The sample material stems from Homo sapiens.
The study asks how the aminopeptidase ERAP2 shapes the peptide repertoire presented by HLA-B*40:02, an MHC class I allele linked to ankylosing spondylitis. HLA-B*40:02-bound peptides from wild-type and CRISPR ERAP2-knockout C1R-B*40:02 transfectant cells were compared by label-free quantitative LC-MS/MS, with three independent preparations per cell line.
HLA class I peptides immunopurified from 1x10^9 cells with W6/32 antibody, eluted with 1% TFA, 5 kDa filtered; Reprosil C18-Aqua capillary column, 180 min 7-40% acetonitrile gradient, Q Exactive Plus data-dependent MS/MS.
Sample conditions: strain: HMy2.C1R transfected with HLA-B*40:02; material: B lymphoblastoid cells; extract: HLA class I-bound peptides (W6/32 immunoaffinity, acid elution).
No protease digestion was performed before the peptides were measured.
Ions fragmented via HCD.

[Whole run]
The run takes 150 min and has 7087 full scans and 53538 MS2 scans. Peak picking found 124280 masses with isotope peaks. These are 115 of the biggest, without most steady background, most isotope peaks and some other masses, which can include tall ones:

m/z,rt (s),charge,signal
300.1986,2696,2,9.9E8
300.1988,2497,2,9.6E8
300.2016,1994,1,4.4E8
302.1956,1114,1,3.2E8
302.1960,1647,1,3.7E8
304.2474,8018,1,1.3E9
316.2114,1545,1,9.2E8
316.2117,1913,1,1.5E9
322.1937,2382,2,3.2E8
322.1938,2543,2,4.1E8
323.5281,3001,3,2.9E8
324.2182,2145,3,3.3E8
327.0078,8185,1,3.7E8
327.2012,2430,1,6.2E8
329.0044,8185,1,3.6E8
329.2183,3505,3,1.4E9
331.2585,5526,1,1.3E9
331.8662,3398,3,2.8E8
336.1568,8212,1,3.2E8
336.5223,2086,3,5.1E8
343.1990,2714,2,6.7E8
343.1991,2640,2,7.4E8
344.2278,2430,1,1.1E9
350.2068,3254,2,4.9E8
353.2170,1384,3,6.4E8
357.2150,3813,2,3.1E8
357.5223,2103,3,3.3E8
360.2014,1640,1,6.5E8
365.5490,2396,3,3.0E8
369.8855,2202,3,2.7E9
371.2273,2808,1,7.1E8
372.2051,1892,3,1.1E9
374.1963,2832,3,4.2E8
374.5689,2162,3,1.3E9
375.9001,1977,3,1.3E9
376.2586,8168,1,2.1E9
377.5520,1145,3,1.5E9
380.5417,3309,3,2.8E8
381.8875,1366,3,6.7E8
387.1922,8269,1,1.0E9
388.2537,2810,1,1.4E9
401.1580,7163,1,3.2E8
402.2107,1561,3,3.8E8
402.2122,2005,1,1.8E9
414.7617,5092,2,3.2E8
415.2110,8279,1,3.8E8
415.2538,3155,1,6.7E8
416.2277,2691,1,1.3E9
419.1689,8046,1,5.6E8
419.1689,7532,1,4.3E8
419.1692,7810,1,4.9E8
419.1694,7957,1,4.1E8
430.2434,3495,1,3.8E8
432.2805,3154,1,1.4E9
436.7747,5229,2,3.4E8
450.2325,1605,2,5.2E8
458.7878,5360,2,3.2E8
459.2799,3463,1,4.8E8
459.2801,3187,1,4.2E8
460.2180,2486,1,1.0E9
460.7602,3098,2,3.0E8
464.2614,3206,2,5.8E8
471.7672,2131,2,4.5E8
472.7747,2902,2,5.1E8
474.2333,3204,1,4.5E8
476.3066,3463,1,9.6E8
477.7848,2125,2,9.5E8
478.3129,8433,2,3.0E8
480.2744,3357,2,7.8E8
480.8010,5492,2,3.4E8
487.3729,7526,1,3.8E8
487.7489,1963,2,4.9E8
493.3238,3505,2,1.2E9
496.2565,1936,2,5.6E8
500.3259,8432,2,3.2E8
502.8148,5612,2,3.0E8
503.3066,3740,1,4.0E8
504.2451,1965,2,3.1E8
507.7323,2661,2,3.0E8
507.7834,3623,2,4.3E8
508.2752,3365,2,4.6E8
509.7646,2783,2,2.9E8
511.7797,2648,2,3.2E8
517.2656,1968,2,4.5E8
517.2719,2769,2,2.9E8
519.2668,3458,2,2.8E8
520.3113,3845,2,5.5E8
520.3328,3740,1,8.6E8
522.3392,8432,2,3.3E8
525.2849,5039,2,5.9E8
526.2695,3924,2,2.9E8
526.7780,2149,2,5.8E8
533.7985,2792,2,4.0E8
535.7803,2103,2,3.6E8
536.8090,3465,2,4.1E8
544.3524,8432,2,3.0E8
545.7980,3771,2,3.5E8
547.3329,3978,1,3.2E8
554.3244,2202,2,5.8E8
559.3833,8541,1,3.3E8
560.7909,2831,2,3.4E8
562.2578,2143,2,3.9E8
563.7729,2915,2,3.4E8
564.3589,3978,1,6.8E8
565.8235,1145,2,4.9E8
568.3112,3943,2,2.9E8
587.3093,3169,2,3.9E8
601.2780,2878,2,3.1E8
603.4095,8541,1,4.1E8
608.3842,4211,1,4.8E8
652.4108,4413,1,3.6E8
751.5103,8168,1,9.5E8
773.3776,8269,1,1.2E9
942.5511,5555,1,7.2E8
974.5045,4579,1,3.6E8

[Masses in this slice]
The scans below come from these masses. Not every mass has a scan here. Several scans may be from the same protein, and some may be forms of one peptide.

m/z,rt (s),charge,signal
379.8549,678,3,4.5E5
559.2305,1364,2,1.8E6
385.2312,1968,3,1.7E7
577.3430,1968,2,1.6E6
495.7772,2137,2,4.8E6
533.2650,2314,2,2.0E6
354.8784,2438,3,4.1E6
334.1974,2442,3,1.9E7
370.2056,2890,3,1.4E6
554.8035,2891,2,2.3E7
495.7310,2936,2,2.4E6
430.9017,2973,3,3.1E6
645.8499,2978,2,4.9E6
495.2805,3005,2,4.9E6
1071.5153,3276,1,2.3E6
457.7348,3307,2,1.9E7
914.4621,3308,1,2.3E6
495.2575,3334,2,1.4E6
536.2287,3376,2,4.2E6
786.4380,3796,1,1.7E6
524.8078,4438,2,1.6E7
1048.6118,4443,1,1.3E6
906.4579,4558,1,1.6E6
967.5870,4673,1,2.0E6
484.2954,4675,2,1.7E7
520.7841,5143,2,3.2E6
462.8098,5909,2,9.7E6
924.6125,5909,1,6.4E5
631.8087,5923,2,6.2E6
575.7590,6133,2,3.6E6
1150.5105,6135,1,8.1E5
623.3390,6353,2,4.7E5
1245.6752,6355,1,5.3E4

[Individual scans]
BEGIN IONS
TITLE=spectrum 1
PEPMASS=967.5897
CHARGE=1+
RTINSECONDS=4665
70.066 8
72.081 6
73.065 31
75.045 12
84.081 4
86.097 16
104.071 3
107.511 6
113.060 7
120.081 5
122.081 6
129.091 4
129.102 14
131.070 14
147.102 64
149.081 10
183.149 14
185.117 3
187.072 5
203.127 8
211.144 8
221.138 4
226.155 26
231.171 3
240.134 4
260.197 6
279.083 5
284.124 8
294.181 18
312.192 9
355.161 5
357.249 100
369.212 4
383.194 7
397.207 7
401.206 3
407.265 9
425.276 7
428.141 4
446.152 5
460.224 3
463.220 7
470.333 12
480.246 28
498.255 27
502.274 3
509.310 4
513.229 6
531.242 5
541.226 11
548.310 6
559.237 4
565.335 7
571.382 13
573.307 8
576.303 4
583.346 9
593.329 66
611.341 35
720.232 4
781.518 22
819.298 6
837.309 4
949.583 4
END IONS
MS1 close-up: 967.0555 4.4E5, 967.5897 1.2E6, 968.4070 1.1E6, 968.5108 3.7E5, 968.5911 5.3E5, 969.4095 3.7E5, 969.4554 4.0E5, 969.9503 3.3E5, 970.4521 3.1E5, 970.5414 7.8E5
Proposed peptide: GEPITIPKL (90%)
Protein: Diacylglycerol O-acyltransferase 2 (DGAT2, Q96PD7)
Identified fragments: [(70.066, "imm. P"), (84.081, "imm. K-NH3"), (86.097, "imm. L/I"), (183.149, "internal-PI-CO"), (187.072, "b2"), (211.144, "internal-PI"), (226.155, "internal-PK"), (260.197, "y2"), (284.124, "b3"), (294.181, "internal-PIT-H2O"), (312.192, "internal-PIT"), (357.249, "y3"), (369.212, "a4"), (397.207, "b4"), (425.276, "internal-PITI"), (470.333, "y4"), (480.246, "b5-H2O"), (498.255, "b5"), (571.382, "y5"), (583.346, "a6"), (593.329, "b6-H2O"), (611.341, "b6"), (781.518, "y7")]

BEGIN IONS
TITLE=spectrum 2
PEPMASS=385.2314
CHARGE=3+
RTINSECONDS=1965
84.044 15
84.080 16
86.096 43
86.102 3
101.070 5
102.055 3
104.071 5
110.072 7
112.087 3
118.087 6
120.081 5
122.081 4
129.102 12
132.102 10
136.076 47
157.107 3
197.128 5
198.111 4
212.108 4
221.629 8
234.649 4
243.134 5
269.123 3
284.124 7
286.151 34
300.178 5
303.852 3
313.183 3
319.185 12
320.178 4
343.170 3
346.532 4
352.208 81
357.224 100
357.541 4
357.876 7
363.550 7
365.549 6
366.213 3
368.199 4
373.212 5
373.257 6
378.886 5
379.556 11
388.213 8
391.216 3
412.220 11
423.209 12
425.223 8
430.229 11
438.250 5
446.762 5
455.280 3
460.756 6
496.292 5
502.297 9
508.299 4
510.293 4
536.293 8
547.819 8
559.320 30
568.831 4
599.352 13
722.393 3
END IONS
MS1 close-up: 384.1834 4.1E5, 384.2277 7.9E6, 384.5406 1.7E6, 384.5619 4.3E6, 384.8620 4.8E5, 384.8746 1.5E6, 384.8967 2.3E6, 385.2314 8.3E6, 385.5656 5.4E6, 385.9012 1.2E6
Proposed peptide: RERIPERVV (99%)
Protein: Catalase (CAT, P04040)
Identified fragments: [(84.044, "imm. E-H2O"), (86.096, "imm. L/I"), (102.055, "imm. E"), (112.087, "imm. R-NH3"), (118.087, "y1"), (221.629, "b3^2"), (269.123, "b2-NH3"), (286.151, "b2"), (300.178, "y5^2"), (373.257, "y3"), (379.556, "precursor-NH3^3"), (391.216, "b6^2"), (425.223, "b3-NH3"), (460.756, "b7-NH3^2"), (502.297, "y4"), (510.293, "b8-NH3^2"), (599.352, "y5")]

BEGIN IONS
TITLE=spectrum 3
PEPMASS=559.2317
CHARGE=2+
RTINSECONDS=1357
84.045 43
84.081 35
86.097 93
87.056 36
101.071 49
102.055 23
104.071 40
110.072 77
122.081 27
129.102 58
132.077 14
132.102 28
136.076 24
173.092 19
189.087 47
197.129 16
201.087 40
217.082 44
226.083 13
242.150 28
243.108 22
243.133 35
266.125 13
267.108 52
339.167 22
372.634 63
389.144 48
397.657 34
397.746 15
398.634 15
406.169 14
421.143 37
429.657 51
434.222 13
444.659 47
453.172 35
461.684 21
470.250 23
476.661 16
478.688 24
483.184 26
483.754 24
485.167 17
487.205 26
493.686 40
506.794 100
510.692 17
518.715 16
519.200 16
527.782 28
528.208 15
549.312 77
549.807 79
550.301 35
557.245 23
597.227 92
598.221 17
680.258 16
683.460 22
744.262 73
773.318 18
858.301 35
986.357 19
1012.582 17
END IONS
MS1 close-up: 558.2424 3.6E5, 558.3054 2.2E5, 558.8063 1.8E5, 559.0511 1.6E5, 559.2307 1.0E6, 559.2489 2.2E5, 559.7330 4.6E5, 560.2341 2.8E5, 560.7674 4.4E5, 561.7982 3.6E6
Proposed peptide: HETDNM(+15.99)NQI (99%)
Protein: Serine/threonine-protein phosphatase 5 (PPP5C, P53041)
Identified fragments: [(84.045, "imm. E-H2O"), (86.097, "imm. L/I"), (87.056, "imm. N"), (101.071, "imm. Q"), (102.055, "imm. E"), (110.072, "imm. H"), (132.102, "y1"), (242.150, "y2-H2O"), (243.133, "y2-NH3"), (267.108, "b2"), (372.634, "b6^2"), (421.143, "b7-NH3^2"), (429.657, "b7^2"), (483.184, "b4"), (485.167, "b8-NH3^2"), (493.686, "b8^2"), (597.227, "b5"), (680.258, "b6-CH4SO"), (744.262, "b6"), (858.301, "b7"), (986.357, "b8")]

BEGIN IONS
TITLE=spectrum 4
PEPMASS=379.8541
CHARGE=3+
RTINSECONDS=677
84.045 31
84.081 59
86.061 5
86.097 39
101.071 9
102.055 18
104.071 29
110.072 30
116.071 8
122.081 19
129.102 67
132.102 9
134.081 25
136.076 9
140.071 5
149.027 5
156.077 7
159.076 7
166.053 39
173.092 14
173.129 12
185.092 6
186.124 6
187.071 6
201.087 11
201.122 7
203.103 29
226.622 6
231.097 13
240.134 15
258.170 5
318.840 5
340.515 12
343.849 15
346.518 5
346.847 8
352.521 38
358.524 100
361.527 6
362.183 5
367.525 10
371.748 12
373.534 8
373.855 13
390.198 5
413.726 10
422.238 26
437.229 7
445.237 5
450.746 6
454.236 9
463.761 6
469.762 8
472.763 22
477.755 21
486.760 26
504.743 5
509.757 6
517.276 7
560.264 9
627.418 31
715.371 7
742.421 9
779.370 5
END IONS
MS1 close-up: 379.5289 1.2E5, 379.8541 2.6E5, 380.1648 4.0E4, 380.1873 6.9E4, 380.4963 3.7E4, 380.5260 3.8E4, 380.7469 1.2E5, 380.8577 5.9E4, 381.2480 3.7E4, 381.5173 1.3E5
Proposed peptide: TEKQERTVM(+15.99) (55%)
Protein: Mitochondrial nucleoid-associated protein 1 (MTNAP1, Q9BSJ5), if the peptide is right
Identified fragments: [(84.045, "imm. E-H2O"), (84.081, "imm. K-NH3"), (101.071, "imm. Q"), (102.055, "imm. E"), (166.053, "y1"), (201.122, "y2-CH4SO"), (203.103, "a2"), (231.097, "b2"), (358.524, "precursor-CH4SO^3"), (373.855, "precursor-H2O^3"), (422.238, "y7-CH4SO^2"), (437.229, "b7^2"), (445.237, "y7-H2O^2"), (454.236, "y7^2"), (477.755, "b8-H2O^2"), (486.760, "b8^2"), (509.757, "y8-H2O^2"), (715.371, "y6-CH4SO"), (779.370, "y6")]

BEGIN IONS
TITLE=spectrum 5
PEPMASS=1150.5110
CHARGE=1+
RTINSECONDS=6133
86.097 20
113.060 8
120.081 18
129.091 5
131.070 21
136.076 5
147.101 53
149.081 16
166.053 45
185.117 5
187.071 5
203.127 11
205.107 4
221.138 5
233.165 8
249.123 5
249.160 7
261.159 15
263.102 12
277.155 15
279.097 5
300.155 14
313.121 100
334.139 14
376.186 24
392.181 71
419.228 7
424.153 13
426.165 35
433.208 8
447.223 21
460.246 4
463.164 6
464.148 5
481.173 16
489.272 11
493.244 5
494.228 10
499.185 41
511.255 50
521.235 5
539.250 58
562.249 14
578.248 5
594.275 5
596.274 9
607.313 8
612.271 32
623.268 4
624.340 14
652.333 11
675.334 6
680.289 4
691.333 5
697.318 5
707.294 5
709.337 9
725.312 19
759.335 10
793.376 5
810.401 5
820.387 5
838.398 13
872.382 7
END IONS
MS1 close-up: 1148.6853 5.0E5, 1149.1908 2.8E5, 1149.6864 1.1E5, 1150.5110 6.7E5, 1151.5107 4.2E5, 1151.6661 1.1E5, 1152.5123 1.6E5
Proposed peptide: IYDFIGEFM(+15.99) (99%)
Protein: BOS complex subunit TMEM147 (TMEM147, Q9BVK8)
Identified fragments: [(86.097, "imm. L/I"), (120.081, "imm. F"), (136.076, "imm. Y"), (166.053, "y1"), (187.071, "internal-GE"), (233.165, "internal-FI-CO"), (249.123, "y2-CH4SO"), (249.160, "a2"), (261.159, "internal-FI"), (263.102, "internal-DF"), (277.155, "b2"), (279.097, "internal-YD"), (300.155, "internal-IGE"), (313.121, "y2"), (334.139, "internal-GEF"), (376.186, "internal-DFI"), (392.181, "b3"), (424.153, "y3-H2O"), (426.165, "internal-YDF"), (433.208, "internal-DFIG"), (447.223, "internal-FIGE"), (481.173, "y4-H2O"), (499.185, "y4"), (511.255, "a4"), (521.235, "b4-H2O"), (539.250, "b4"), (612.271, "y5"), (624.340, "a5"), (652.333, "b5"), (759.335, "y6"), (810.401, "a7"), (820.387, "b7-H2O"), (838.398, "b7")]

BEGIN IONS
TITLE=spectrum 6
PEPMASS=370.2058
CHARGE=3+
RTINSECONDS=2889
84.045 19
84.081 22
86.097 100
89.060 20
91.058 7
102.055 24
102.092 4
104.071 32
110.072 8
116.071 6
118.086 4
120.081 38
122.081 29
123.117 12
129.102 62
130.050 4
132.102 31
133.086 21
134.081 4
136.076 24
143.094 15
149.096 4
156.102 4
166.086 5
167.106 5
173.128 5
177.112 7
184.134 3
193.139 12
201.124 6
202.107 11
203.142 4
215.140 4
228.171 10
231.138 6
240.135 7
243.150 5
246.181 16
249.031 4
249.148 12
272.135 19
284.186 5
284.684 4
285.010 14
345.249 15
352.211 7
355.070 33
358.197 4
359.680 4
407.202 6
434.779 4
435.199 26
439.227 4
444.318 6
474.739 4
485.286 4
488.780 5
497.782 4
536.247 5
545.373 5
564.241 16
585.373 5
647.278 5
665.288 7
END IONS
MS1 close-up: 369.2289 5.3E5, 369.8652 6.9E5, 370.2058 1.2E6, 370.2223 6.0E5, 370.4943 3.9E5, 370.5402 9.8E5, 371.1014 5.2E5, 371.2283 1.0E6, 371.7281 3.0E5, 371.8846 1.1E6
Proposed peptide: RDYETVVKV (99%)
Protein: Serine/threonine-protein phosphatase 5 (PPP5C, P53041)
Identified fragments: [(84.045, "imm. E-H2O"), (84.081, "imm. K-NH3"), (102.055, "imm. E"), (118.086, "y1"), (136.076, "imm. Y"), (173.128, "y3^2"), (228.171, "y2-H2O"), (246.181, "y2"), (272.135, "b2"), (345.249, "y3"), (407.202, "a3"), (435.199, "b3"), (444.318, "y4"), (536.247, "a4"), (564.241, "b4"), (647.278, "b5-H2O"), (665.288, "b5")]

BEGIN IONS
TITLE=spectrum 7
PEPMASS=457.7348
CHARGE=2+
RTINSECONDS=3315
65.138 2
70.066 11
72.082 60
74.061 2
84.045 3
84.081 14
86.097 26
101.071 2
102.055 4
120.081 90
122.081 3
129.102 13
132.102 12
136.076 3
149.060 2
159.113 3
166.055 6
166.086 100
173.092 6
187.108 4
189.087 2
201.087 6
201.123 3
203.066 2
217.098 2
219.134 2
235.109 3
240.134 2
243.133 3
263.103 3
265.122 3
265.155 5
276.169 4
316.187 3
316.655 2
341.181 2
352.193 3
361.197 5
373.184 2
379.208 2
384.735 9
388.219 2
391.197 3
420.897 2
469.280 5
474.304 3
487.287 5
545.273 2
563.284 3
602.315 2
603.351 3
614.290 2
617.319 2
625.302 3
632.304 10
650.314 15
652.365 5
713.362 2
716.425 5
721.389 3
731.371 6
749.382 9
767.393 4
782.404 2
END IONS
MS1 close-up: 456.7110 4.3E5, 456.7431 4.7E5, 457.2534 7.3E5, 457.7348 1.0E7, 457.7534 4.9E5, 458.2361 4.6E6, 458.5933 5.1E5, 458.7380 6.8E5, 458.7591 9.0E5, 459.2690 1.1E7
Proposed peptide: FDKTASVF (99%)
Protein: THO complex subunit 3 (THOC3, Q96J01)
Identified fragments: [(72.082, "imm. V"), (74.061, "imm. T"), (84.081, "imm. K-NH3"), (120.081, "imm. F"), (159.113, "internal-SV-CO"), (166.086, "y1"), (173.092, "internal-TA"), (187.108, "internal-SV"), (235.109, "a2"), (263.103, "b2"), (265.155, "y2"), (316.655, "b6-H2O^2"), (373.184, "b3-H2O"), (388.219, "internal-KTAS"), (391.197, "b3"), (545.273, "b5-H2O"), (563.284, "b5"), (632.304, "b6-H2O"), (650.314, "b6"), (652.365, "y6"), (721.389, "a7"), (731.371, "b7-H2O"), (749.382, "b7"), (767.393, "y7")]

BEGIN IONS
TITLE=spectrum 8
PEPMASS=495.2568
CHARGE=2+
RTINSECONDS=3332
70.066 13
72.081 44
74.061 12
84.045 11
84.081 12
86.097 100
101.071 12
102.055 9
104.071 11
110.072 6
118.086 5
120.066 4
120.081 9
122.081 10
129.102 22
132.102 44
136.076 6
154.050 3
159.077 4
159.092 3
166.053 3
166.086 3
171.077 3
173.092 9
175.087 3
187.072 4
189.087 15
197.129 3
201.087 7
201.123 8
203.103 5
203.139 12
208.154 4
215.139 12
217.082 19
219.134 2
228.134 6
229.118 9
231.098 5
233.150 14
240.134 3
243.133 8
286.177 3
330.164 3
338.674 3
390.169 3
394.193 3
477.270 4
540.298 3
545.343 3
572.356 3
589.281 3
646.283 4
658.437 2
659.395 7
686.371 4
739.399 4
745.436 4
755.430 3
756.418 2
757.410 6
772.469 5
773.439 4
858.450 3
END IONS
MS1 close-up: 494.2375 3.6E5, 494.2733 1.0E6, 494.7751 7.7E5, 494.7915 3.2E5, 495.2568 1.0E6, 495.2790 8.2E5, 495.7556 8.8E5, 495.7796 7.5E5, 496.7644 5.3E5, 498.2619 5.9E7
Proposed peptide: no reliable match

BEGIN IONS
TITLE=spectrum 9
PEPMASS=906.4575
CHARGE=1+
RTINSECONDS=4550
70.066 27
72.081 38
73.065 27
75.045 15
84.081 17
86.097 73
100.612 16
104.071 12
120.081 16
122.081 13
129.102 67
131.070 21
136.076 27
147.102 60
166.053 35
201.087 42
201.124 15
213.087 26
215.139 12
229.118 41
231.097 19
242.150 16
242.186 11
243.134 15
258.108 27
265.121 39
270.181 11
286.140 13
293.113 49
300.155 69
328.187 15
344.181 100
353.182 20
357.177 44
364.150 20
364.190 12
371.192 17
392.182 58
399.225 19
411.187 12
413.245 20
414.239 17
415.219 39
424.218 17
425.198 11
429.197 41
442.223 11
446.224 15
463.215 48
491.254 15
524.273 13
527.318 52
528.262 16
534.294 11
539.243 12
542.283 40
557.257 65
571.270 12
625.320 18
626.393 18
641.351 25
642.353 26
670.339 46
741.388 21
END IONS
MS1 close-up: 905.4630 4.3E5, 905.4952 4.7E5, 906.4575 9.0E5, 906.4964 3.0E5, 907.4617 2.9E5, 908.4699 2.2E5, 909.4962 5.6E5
Proposed peptide: AEVEQIAF (50%); AEVEQLAF (50%)
Leucine and isoleucine cannot be told apart here.
Protein: Catalase (CAT, P04040)
Identified fragments for the first candidate: [(72.081, "imm. V"), (86.097, "imm. L/I"), (120.081, "imm. F"), (201.087, "b2"), (300.155, "b3"), (353.182, "internal-EQI-H2O"), (357.177, "internal-VEQ"), (371.192, "internal-EQI"), (411.187, "b4-H2O"), (429.197, "b4"), (539.243, "b5-H2O"), (557.257, "b5"), (670.339, "b6")]

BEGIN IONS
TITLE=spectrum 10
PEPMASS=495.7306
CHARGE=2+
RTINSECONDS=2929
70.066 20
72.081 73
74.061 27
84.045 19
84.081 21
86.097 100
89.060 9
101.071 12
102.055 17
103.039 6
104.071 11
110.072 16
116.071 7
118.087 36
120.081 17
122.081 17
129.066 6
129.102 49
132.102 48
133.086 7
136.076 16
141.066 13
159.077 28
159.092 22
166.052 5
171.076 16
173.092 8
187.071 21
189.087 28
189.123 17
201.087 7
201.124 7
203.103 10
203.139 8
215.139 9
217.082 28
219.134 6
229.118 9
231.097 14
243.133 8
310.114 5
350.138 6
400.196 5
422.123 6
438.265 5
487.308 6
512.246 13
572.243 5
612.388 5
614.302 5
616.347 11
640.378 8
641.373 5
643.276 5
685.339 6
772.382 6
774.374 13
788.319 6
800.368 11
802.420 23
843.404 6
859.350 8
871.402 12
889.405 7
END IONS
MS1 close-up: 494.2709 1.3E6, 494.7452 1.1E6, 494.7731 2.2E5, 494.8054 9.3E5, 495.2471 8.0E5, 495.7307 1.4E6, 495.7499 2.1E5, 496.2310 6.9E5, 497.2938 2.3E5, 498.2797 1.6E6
Proposed peptide: TDYVHGDAL (99%)
Protein: Succinate dehydrogenase [ubiquinone] cytochrome b small subunit, mitochondrial (SDHD, O14521)
Identified fragments: [(72.081, "imm. V"), (74.061, "a1"), (86.097, "imm. L/I"), (110.072, "imm. H"), (132.102, "y1"), (136.076, "imm. Y"), (159.077, "internal-DA-CO"), (187.071, "internal-DA"), (189.087, "a2"), (203.139, "y2"), (217.082, "b2"), (310.114, "internal-HGD"), (400.196, "internal-YVH"), (512.246, "y5"), (774.374, "y7"), (788.319, "b7"), (859.350, "b8"), (871.402, "y8-H2O"), (889.405, "y8")]

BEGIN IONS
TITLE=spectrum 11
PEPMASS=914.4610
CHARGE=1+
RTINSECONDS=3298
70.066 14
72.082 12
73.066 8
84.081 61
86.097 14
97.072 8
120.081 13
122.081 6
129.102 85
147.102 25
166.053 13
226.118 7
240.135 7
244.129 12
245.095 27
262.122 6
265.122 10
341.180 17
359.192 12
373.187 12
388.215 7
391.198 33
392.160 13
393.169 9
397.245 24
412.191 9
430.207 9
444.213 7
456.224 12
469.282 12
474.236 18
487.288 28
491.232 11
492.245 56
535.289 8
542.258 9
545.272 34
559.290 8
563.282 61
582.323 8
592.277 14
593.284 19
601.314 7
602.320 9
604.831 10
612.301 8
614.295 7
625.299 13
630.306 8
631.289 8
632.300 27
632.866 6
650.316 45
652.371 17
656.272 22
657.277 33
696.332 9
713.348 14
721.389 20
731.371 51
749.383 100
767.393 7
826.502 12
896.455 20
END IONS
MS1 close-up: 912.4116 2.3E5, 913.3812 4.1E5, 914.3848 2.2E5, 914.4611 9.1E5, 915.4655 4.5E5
The same neutral mass as scan 7, at another charge and at about the same time. Recurring here: scan 7's b3, b5, b6, b7, y6 and y7.
Proposed peptide: FDKTASVF (99%)
Protein: THO complex subunit 3 (THOC3, Q96J01)
Identified fragments: [(72.082, "imm. V"), (84.081, "imm. K-NH3"), (120.081, "imm. F"), (244.129, "internal-DK"), (359.192, "internal-TASV"), (391.198, "b3"), (474.236, "b4-H2O"), (492.245, "b4"), (535.289, "a5"), (545.272, "b5-H2O"), (563.282, "b5"), (632.300, "b6-H2O"), (650.316, "b6"), (652.371, "y6"), (721.389, "a7"), (731.371, "b7-H2O"), (749.383, "b7"), (767.393, "y7"), (896.455, "precursor-H2O")]

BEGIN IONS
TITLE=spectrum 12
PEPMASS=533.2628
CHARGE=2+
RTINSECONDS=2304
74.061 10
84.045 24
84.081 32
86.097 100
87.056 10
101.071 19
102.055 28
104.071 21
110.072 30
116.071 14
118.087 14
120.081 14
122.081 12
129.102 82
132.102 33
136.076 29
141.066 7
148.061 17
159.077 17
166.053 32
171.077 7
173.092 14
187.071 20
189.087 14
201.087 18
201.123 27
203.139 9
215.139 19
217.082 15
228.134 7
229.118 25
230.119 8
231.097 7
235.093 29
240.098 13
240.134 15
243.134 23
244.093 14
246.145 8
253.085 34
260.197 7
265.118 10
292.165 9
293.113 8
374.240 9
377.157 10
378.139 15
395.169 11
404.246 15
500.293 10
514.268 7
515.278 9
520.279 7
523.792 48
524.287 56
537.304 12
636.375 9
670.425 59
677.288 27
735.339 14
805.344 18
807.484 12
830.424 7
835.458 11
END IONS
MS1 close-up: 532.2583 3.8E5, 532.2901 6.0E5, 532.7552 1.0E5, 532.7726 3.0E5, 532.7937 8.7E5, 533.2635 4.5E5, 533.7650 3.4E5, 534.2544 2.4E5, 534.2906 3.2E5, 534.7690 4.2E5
Proposed peptide: GENEVYKQV (90%)
Protein: Diacylglycerol O-acyltransferase 2 (DGAT2, Q96PD7)
Identified fragments: [(84.045, "imm. E-H2O"), (84.081, "imm. K-NH3"), (87.056, "imm. N"), (101.071, "imm. Q"), (102.055, "imm. E"), (118.087, "y1"), (136.076, "imm. Y"), (159.077, "a2"), (187.071, "b2"), (228.134, "y2-H2O"), (229.118, "y2-NH3"), (246.145, "y2"), (374.240, "y3"), (520.279, "y4-NH3"), (537.304, "y4"), (636.375, "y5")]

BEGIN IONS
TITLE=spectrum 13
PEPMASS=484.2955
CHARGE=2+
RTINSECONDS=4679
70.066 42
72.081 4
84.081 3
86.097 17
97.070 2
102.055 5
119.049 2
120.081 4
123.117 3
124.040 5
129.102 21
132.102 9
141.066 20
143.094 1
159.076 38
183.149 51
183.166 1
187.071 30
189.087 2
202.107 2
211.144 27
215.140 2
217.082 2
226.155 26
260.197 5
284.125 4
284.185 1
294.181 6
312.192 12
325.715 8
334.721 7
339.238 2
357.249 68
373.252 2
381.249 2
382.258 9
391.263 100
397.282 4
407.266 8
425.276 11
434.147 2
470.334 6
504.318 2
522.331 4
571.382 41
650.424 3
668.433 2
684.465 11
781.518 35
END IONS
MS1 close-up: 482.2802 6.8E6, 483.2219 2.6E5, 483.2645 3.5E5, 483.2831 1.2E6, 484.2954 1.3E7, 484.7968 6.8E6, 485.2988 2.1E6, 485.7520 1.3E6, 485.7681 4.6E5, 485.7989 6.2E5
The same neutral mass as scan 1, in a different charge state and at about the same time. Recurring here: scan 1's b2, b3, y2, y3, y4, y5 and y7.
Proposed peptide: GEPITIPKL (99%)
Protein: Diacylglycerol O-acyltransferase 2 (DGAT2, Q96PD7)
Identified fragments: [(70.066, "imm. P"), (84.081, "imm. K-NH3"), (86.097, "imm. L/I"), (102.055, "imm. E"), (132.102, "y1"), (159.076, "a2"), (183.149, "internal-PI-CO"), (187.071, "b2"), (211.144, "internal-PI"), (215.140, "internal-IT"), (226.155, "internal-PK"), (260.197, "y2"), (284.125, "b3"), (294.181, "internal-PIT-H2O"), (312.192, "internal-PIT"), (339.238, "y3-H2O"), (357.249, "y3"), (382.258, "y7-H2O^2"), (391.263, "y7^2"), (425.276, "internal-PITI"), (470.334, "y4"), (522.331, "internal-PITIP"), (571.382, "y5"), (650.424, "internal-PITIPK"), (684.465, "y6"), (781.518, "y7")]

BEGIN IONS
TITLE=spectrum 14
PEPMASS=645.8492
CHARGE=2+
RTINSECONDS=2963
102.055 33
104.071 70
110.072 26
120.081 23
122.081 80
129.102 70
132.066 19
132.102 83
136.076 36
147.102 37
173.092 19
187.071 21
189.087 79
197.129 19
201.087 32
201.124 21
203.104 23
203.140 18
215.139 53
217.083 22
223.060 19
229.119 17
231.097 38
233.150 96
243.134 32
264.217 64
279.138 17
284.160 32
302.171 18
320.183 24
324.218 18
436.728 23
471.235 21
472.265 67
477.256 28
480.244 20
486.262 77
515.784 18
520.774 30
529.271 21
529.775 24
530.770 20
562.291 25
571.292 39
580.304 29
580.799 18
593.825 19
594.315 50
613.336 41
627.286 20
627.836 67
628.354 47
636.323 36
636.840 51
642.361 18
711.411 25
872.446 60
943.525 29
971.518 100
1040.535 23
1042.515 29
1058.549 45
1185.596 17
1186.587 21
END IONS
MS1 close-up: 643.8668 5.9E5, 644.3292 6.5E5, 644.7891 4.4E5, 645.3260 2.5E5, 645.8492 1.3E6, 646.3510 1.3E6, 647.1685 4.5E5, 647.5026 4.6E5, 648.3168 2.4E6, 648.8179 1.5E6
Proposed peptide: REKDLTEVSTL (99%)
Protein: DCC-interacting protein 13-beta (APPL2, Q8NEU8)
Identified fragments: [(102.055, "imm. E"), (132.102, "y1"), (215.139, "y2-H2O"), (233.150, "y2"), (302.171, "y3-H2O"), (320.183, "y3"), (436.728, "b7^2"), (477.256, "b8-H2O^2"), (486.262, "b8^2"), (520.774, "b9-H2O^2"), (529.271, "b4"), (529.775, "b9^2"), (571.292, "b10-H2O^2"), (580.304, "b10^2"), (636.840, "precursor-H2O^2"), (642.361, "b5"), (872.446, "b7"), (943.525, "a8"), (971.518, "b8"), (1040.535, "b9-H2O"), (1058.549, "b9")]

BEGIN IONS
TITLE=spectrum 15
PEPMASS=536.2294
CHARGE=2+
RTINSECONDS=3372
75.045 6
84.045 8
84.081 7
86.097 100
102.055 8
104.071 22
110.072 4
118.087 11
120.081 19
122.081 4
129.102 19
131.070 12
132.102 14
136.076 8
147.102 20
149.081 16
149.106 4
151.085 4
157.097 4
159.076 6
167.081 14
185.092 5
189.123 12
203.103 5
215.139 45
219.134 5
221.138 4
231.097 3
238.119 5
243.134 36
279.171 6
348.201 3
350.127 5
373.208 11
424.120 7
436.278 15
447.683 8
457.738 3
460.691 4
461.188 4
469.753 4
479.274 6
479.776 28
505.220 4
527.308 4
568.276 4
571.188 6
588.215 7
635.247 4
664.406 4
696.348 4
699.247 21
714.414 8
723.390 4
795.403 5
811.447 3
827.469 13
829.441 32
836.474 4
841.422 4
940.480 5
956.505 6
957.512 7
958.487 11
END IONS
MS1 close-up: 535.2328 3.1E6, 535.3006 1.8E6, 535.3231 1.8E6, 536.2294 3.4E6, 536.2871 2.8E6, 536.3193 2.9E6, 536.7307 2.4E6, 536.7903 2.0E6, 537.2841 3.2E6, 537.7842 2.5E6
Proposed peptide: MEM(+15.99)YQPSAV (55%); M(+15.99)EMYQPSAV (35%)
Positional isomers that this scan does not fully resolve.
Protein: Histone deacetylase 2 (HDAC2, Q92769)
Identified fragments for the first candidate: [(84.045, "imm. E-H2O"), (102.055, "imm. E"), (118.087, "y1"), (136.076, "imm. Y"), (189.123, "y2"), (373.208, "y4"), (571.188, "b4"), (635.247, "b5-CH4SO"), (699.247, "b5")]

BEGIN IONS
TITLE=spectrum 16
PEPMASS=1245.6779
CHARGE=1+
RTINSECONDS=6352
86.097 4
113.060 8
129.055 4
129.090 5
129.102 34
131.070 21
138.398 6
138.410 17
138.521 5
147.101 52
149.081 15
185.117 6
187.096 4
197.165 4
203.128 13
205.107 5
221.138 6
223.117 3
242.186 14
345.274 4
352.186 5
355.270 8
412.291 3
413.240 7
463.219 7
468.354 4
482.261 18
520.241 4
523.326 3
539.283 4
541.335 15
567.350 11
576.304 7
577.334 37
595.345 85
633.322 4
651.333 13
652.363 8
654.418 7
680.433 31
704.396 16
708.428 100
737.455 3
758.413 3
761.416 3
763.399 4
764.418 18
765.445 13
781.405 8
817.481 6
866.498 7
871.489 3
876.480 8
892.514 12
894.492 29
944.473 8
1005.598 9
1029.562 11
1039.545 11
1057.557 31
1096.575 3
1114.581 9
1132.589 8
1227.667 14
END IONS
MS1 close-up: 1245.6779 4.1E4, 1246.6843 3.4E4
Proposed peptide: (-17.03)-QELKLIGEYGL (99%)
Protein: Small ribosomal subunit protein uS4 (RPS9, P46781)
Identified fragments: [(86.097, "imm. L/I"), (242.186, "internal-LK"), (352.186, "y3"), (355.270, "internal-LKL"), (412.291, "internal-KLIG"), (413.240, "internal-LIGE"), (463.219, "y4-H2O"), (468.354, "internal-LKLI"), (482.261, "b4"), (520.241, "y5-H2O"), (567.350, "a5"), (577.334, "b5-H2O"), (595.345, "b5"), (633.322, "y6-H2O"), (651.333, "y6"), (680.433, "a6"), (708.428, "b6"), (737.455, "a7"), (764.418, "y7"), (765.445, "b7"), (866.498, "a8"), (876.480, "b8-H2O"), (892.514, "y8"), (894.492, "b8"), (1005.598, "y9"), (1029.562, "a9"), (1039.545, "b9-H2O"), (1057.557, "b9"), (1096.575, "b10-H2O"), (1114.581, "b10"), (1227.667, "precursor-H2O")]

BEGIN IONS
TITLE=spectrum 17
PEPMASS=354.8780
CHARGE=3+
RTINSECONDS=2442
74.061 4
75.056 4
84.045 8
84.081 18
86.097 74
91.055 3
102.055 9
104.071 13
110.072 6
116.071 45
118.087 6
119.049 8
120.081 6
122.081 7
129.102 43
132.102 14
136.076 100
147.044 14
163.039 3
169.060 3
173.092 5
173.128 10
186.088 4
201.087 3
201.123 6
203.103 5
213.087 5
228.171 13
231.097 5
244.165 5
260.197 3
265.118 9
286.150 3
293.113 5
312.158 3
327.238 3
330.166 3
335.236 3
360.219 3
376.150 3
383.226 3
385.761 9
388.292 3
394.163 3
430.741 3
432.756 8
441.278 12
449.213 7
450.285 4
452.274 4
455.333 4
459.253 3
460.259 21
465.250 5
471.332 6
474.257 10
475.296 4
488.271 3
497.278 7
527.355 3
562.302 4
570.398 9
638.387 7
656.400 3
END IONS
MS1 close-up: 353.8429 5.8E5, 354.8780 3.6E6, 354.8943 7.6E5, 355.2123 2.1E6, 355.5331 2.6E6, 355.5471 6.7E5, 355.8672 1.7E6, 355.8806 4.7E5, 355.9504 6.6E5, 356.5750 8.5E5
Proposed peptide: YETVVKVKP (98%)
Protein: Serine/threonine-protein phosphatase 5 (PPP5C, P53041)
Identified fragments: [(74.061, "imm. T"), (84.045, "imm. E-H2O"), (84.081, "imm. K-NH3"), (102.055, "imm. E"), (116.071, "y1"), (136.076, "imm. Y"), (244.165, "y2"), (265.118, "a2"), (293.113, "b2"), (312.158, "internal-ETV-H2O"), (327.238, "internal-VVK"), (330.166, "internal-ETV"), (335.236, "y6^2"), (376.150, "b3-H2O"), (385.761, "y7^2"), (394.163, "b3"), (441.278, "y8-H2O^2"), (450.285, "y8^2"), (455.333, "internal-VKVK"), (471.332, "y4"), (570.398, "y5")]

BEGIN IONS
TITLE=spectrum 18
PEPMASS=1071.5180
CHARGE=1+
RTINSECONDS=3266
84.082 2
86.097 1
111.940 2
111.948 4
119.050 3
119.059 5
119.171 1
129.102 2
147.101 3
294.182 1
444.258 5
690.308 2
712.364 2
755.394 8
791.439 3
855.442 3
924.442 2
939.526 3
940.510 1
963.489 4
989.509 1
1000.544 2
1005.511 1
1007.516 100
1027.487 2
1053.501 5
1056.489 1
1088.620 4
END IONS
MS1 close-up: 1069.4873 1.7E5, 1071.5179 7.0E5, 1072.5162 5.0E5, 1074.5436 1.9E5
Proposed peptide: TDRVM(+15.99)TVSF (60%)
Protein: Histone deacetylase 2 (HDAC2, Q92769) (or a close relative), if the peptide is right
Identified fragments: [(791.439, "y7-CH4SO"), (855.442, "y7"), (1007.516, "precursor-CH4SO"), (1053.501, "precursor-H2O")]

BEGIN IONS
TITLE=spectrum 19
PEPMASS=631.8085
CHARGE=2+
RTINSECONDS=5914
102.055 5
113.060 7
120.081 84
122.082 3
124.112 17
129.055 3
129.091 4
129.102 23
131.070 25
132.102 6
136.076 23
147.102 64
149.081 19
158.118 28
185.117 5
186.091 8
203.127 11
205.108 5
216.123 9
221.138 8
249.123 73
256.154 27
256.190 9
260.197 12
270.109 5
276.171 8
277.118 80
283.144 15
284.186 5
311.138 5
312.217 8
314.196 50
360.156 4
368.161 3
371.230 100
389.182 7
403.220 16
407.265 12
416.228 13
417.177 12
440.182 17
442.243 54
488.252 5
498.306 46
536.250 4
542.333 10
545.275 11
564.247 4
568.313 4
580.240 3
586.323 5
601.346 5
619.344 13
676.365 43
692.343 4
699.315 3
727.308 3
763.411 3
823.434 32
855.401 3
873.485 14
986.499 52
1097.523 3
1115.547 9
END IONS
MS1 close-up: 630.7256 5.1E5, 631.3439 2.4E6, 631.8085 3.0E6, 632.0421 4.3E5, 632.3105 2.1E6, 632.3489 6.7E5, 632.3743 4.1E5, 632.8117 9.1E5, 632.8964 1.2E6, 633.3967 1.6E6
Proposed peptide: FEYFGPDFKL (99%)
Protein: Histone deacetylase 2 (HDAC2, Q92769) (or a close relative)
Identified fragments: [(102.055, "imm. E"), (120.081, "imm. F"), (132.102, "y1"), (136.076, "imm. Y"), (249.123, "a2"), (260.197, "y2"), (270.109, "internal-GPD"), (276.171, "internal-FK"), (277.118, "b2"), (283.144, "internal-YF-CO"), (311.138, "internal-YF"), (360.156, "internal-PDF"), (368.161, "internal-YFG"), (403.220, "y7-H2O^2"), (407.265, "y3"), (417.177, "internal-FGPD"), (440.182, "b3"), (488.252, "internal-PDFK"), (619.344, "y5"), (676.365, "y6"), (823.434, "y7"), (986.499, "y8"), (1097.523, "y9-H2O"), (1115.547, "y9")]

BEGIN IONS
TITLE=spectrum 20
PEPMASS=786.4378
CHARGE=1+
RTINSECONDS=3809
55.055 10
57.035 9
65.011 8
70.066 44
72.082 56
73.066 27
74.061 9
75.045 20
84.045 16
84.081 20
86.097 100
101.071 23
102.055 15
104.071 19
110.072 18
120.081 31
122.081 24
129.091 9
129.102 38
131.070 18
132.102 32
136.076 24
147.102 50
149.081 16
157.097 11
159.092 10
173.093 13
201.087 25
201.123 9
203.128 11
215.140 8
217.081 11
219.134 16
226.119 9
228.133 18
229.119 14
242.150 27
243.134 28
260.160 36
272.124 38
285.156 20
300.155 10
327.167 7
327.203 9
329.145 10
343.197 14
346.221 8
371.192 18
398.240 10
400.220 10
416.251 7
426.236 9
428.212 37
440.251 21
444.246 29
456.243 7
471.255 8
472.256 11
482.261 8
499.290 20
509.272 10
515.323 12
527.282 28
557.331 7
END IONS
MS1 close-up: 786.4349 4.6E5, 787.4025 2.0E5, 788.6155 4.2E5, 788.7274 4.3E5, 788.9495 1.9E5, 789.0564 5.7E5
Proposed peptide: AEAVGVQL (99%)
Protein: Rho GTPase-activating protein 30 (ARHGAP30, Q7Z6I6)
Identified fragments: [(72.082, "imm. V"), (84.045, "imm. E-H2O"), (86.097, "imm. L/I"), (101.071, "imm. Q"), (102.055, "imm. E"), (132.102, "y1"), (173.093, "a2"), (201.087, "b2"), (228.133, "internal-AVG"), (242.150, "y2-H2O"), (260.160, "y2"), (272.124, "b3"), (285.156, "internal-GVQ"), (300.155, "internal-EAV"), (327.203, "internal-AVGV"), (343.197, "a4"), (371.192, "b4"), (398.240, "y4-H2O"), (400.220, "a5"), (416.251, "y4"), (428.212, "b5"), (499.290, "a6"), (509.272, "b6-H2O"), (515.323, "y5"), (527.282, "b6")]

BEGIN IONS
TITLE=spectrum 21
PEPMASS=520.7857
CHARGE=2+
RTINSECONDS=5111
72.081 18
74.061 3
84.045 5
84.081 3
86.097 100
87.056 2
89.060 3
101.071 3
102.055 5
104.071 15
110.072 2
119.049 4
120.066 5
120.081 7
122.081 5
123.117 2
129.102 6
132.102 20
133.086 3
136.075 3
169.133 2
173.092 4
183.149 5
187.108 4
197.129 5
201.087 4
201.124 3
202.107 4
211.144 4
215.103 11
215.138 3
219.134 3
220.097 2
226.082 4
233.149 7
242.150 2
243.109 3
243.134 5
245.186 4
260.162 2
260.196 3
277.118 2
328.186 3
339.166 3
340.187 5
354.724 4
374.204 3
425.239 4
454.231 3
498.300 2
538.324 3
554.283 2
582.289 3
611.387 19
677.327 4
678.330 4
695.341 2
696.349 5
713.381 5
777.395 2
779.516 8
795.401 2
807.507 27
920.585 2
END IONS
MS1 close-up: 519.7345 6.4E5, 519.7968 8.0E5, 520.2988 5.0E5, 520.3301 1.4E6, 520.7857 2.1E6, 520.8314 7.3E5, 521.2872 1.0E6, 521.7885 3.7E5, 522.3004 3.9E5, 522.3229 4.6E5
Proposed peptide: VDLPIENQL (99%)
Protein: Heat shock 70 kDa protein 4 (HSPA4, P34932)
Identified fragments: [(72.081, "imm. V"), (84.045, "imm. E-H2O"), (86.097, "imm. L/I"), (87.056, "imm. N"), (101.071, "imm. Q"), (102.055, "imm. E"), (132.102, "y1"), (183.149, "internal-LP-CO"), (187.108, "a2"), (211.144, "internal-LP"), (215.103, "b2"), (242.150, "y2-H2O"), (243.109, "internal-NQ"), (243.134, "y2-NH3"), (260.162, "y2"), (328.186, "b3"), (340.187, "internal-PIE"), (374.204, "y3"), (425.239, "b4"), (454.231, "internal-PIEN"), (538.324, "b5"), (582.289, "internal-PIENQ"), (713.381, "y6")]

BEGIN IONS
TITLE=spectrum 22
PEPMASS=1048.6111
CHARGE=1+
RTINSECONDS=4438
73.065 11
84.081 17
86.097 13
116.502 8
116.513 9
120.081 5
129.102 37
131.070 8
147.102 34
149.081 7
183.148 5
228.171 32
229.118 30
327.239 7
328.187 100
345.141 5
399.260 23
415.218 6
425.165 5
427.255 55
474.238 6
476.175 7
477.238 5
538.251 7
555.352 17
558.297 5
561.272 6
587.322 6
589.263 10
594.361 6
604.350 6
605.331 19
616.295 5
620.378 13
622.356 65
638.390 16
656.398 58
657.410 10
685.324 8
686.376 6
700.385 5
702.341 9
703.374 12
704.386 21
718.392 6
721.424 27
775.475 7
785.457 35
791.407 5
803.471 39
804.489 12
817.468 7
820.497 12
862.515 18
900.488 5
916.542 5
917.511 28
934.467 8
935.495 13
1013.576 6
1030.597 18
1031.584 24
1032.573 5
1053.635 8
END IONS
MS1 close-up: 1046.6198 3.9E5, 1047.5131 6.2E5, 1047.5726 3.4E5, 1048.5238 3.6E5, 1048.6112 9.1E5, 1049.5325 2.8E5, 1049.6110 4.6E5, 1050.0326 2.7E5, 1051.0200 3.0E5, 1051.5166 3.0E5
Proposed peptide: VEVVKTFNL (90%)
Protein: Histone deacetylase 2 (HDAC2, Q92769)
Identified fragments: [(84.081, "imm. K-NH3"), (86.097, "imm. L/I"), (120.081, "imm. F"), (228.171, "internal-VK"), (229.118, "b2"), (327.239, "internal-VVK"), (328.187, "b3"), (399.260, "a4"), (427.255, "b4"), (477.238, "y4-NH3"), (555.352, "b5"), (604.350, "y5-H2O"), (605.331, "y5-NH3"), (622.356, "y5"), (638.390, "b6-H2O"), (656.398, "b6"), (721.424, "y6"), (775.475, "a7"), (785.457, "b7-H2O"), (803.471, "b7"), (820.497, "y7"), (900.488, "b8-NH3"), (917.511, "b8"), (1030.597, "precursor-H2O"), (1031.584, "precursor-NH3")]

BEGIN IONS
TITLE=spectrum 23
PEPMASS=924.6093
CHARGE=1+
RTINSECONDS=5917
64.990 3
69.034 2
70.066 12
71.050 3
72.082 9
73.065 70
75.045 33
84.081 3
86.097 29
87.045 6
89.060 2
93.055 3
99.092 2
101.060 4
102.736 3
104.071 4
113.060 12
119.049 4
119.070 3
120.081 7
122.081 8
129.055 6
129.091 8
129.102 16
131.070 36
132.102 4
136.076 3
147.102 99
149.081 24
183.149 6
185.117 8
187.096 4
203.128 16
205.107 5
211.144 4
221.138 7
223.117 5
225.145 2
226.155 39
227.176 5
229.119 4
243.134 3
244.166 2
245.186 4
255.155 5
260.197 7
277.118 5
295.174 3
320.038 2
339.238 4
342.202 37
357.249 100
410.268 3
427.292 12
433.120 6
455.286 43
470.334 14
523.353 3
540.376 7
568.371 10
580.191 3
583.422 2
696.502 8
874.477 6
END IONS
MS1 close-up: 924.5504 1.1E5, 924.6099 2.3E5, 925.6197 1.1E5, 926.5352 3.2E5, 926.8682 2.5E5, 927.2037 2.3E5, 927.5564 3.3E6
Proposed peptide: LDLLLPKL (99%)
Protein: Adenylosuccinate lyase (ADSL, P30566)
Identified fragments: [(70.066, "imm. P"), (84.081, "imm. K-NH3"), (86.097, "imm. L/I"), (132.102, "y1"), (229.119, "b2"), (260.197, "y2"), (339.238, "y3-H2O"), (342.202, "b3"), (357.249, "y3"), (427.292, "a4"), (455.286, "b4"), (470.334, "y4"), (540.376, "a5"), (568.371, "b5"), (583.422, "y5"), (696.502, "y6")]

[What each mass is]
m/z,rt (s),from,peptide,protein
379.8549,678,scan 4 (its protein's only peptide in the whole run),TEKQERTVM(+15.99) (uncertain),"MTNAP1, if the peptide is right (rests on one peptide)"
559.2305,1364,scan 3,HETDNM(+15.99)NQI,PPP5C
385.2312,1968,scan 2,RERIPERVV,CAT
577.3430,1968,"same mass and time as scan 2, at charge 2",RERIPERVV,CAT
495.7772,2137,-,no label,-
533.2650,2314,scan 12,GENEVYKQV,DGAT2
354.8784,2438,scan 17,YETVVKVKP,PPP5C
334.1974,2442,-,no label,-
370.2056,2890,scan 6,RDYETVVKV,PPP5C
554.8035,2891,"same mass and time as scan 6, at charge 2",RDYETVVKV,PPP5C
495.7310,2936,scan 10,TDYVHGDAL,SDHD
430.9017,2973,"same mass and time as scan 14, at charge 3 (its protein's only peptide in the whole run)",REKDLTEVSTL,APPL2 (rests on one peptide)
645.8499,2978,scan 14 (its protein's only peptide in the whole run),REKDLTEVSTL,APPL2 (rests on one peptide)
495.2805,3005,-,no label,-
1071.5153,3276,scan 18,TDRVM(+15.99)TVSF (uncertain),"HDAC2 (or a close relative), if the peptide is right"
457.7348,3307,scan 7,FDKTASVF,THOC3
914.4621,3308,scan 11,FDKTASVF,THOC3
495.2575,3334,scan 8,no label,-
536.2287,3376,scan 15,MEM(+15.99)YQPSAV (site uncertain),HDAC2
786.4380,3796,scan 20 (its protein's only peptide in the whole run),AEAVGVQL,ARHGAP30 (rests on one peptide)
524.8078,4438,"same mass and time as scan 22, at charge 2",VEVVKTFNL,HDAC2
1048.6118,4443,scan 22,VEVVKTFNL,HDAC2
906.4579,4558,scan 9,AEVEQIAF (I or L uncertain),CAT
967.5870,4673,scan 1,GEPITIPKL,DGAT2
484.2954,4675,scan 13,GEPITIPKL,DGAT2
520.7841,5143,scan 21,VDLPIENQL,HSPA4
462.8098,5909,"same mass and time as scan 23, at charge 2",LDLLLPKL,ADSL
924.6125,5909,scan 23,LDLLLPKL,ADSL
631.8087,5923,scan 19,FEYFGPDFKL,HDAC2 (or a close relative)
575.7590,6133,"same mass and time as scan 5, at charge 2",IYDFIGEFM(+15.99),TMEM147
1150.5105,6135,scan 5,IYDFIGEFM(+15.99),TMEM147
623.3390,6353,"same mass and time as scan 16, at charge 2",(-17.03)-QELKLIGEYGL,RPS9
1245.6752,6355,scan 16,(-17.03)-QELKLIGEYGL,RPS9

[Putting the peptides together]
- Scans 1, 12 and 13: 2 peptides of Diacylglycerol O-acyltransferase 2 (DGAT2, Q96PD7). These scans cover residues 280-288 and 339-347 of its 388 residues.
- Scans 2 and 9: 2 peptides of Catalase (CAT, P04040). These scans cover residues 66-74 and 327-334 of its 527 residues.
- Scans 3, 6 and 17: 3 peptides of Serine/threonine-protein phosphatase 5 (PPP5C, P53041). These scans cover residues 117-127 and 304-312 of its 499 residues.
- Scans 15, 19 and 22: 3 peptides of Histone deacetylase 2 (HDAC2, Q92769). These scans cover residues 250-258, 286-294 and 335-344 of its 488 residues. 1 of the peptides could also come from a close relative. Scan 18 may belong here too.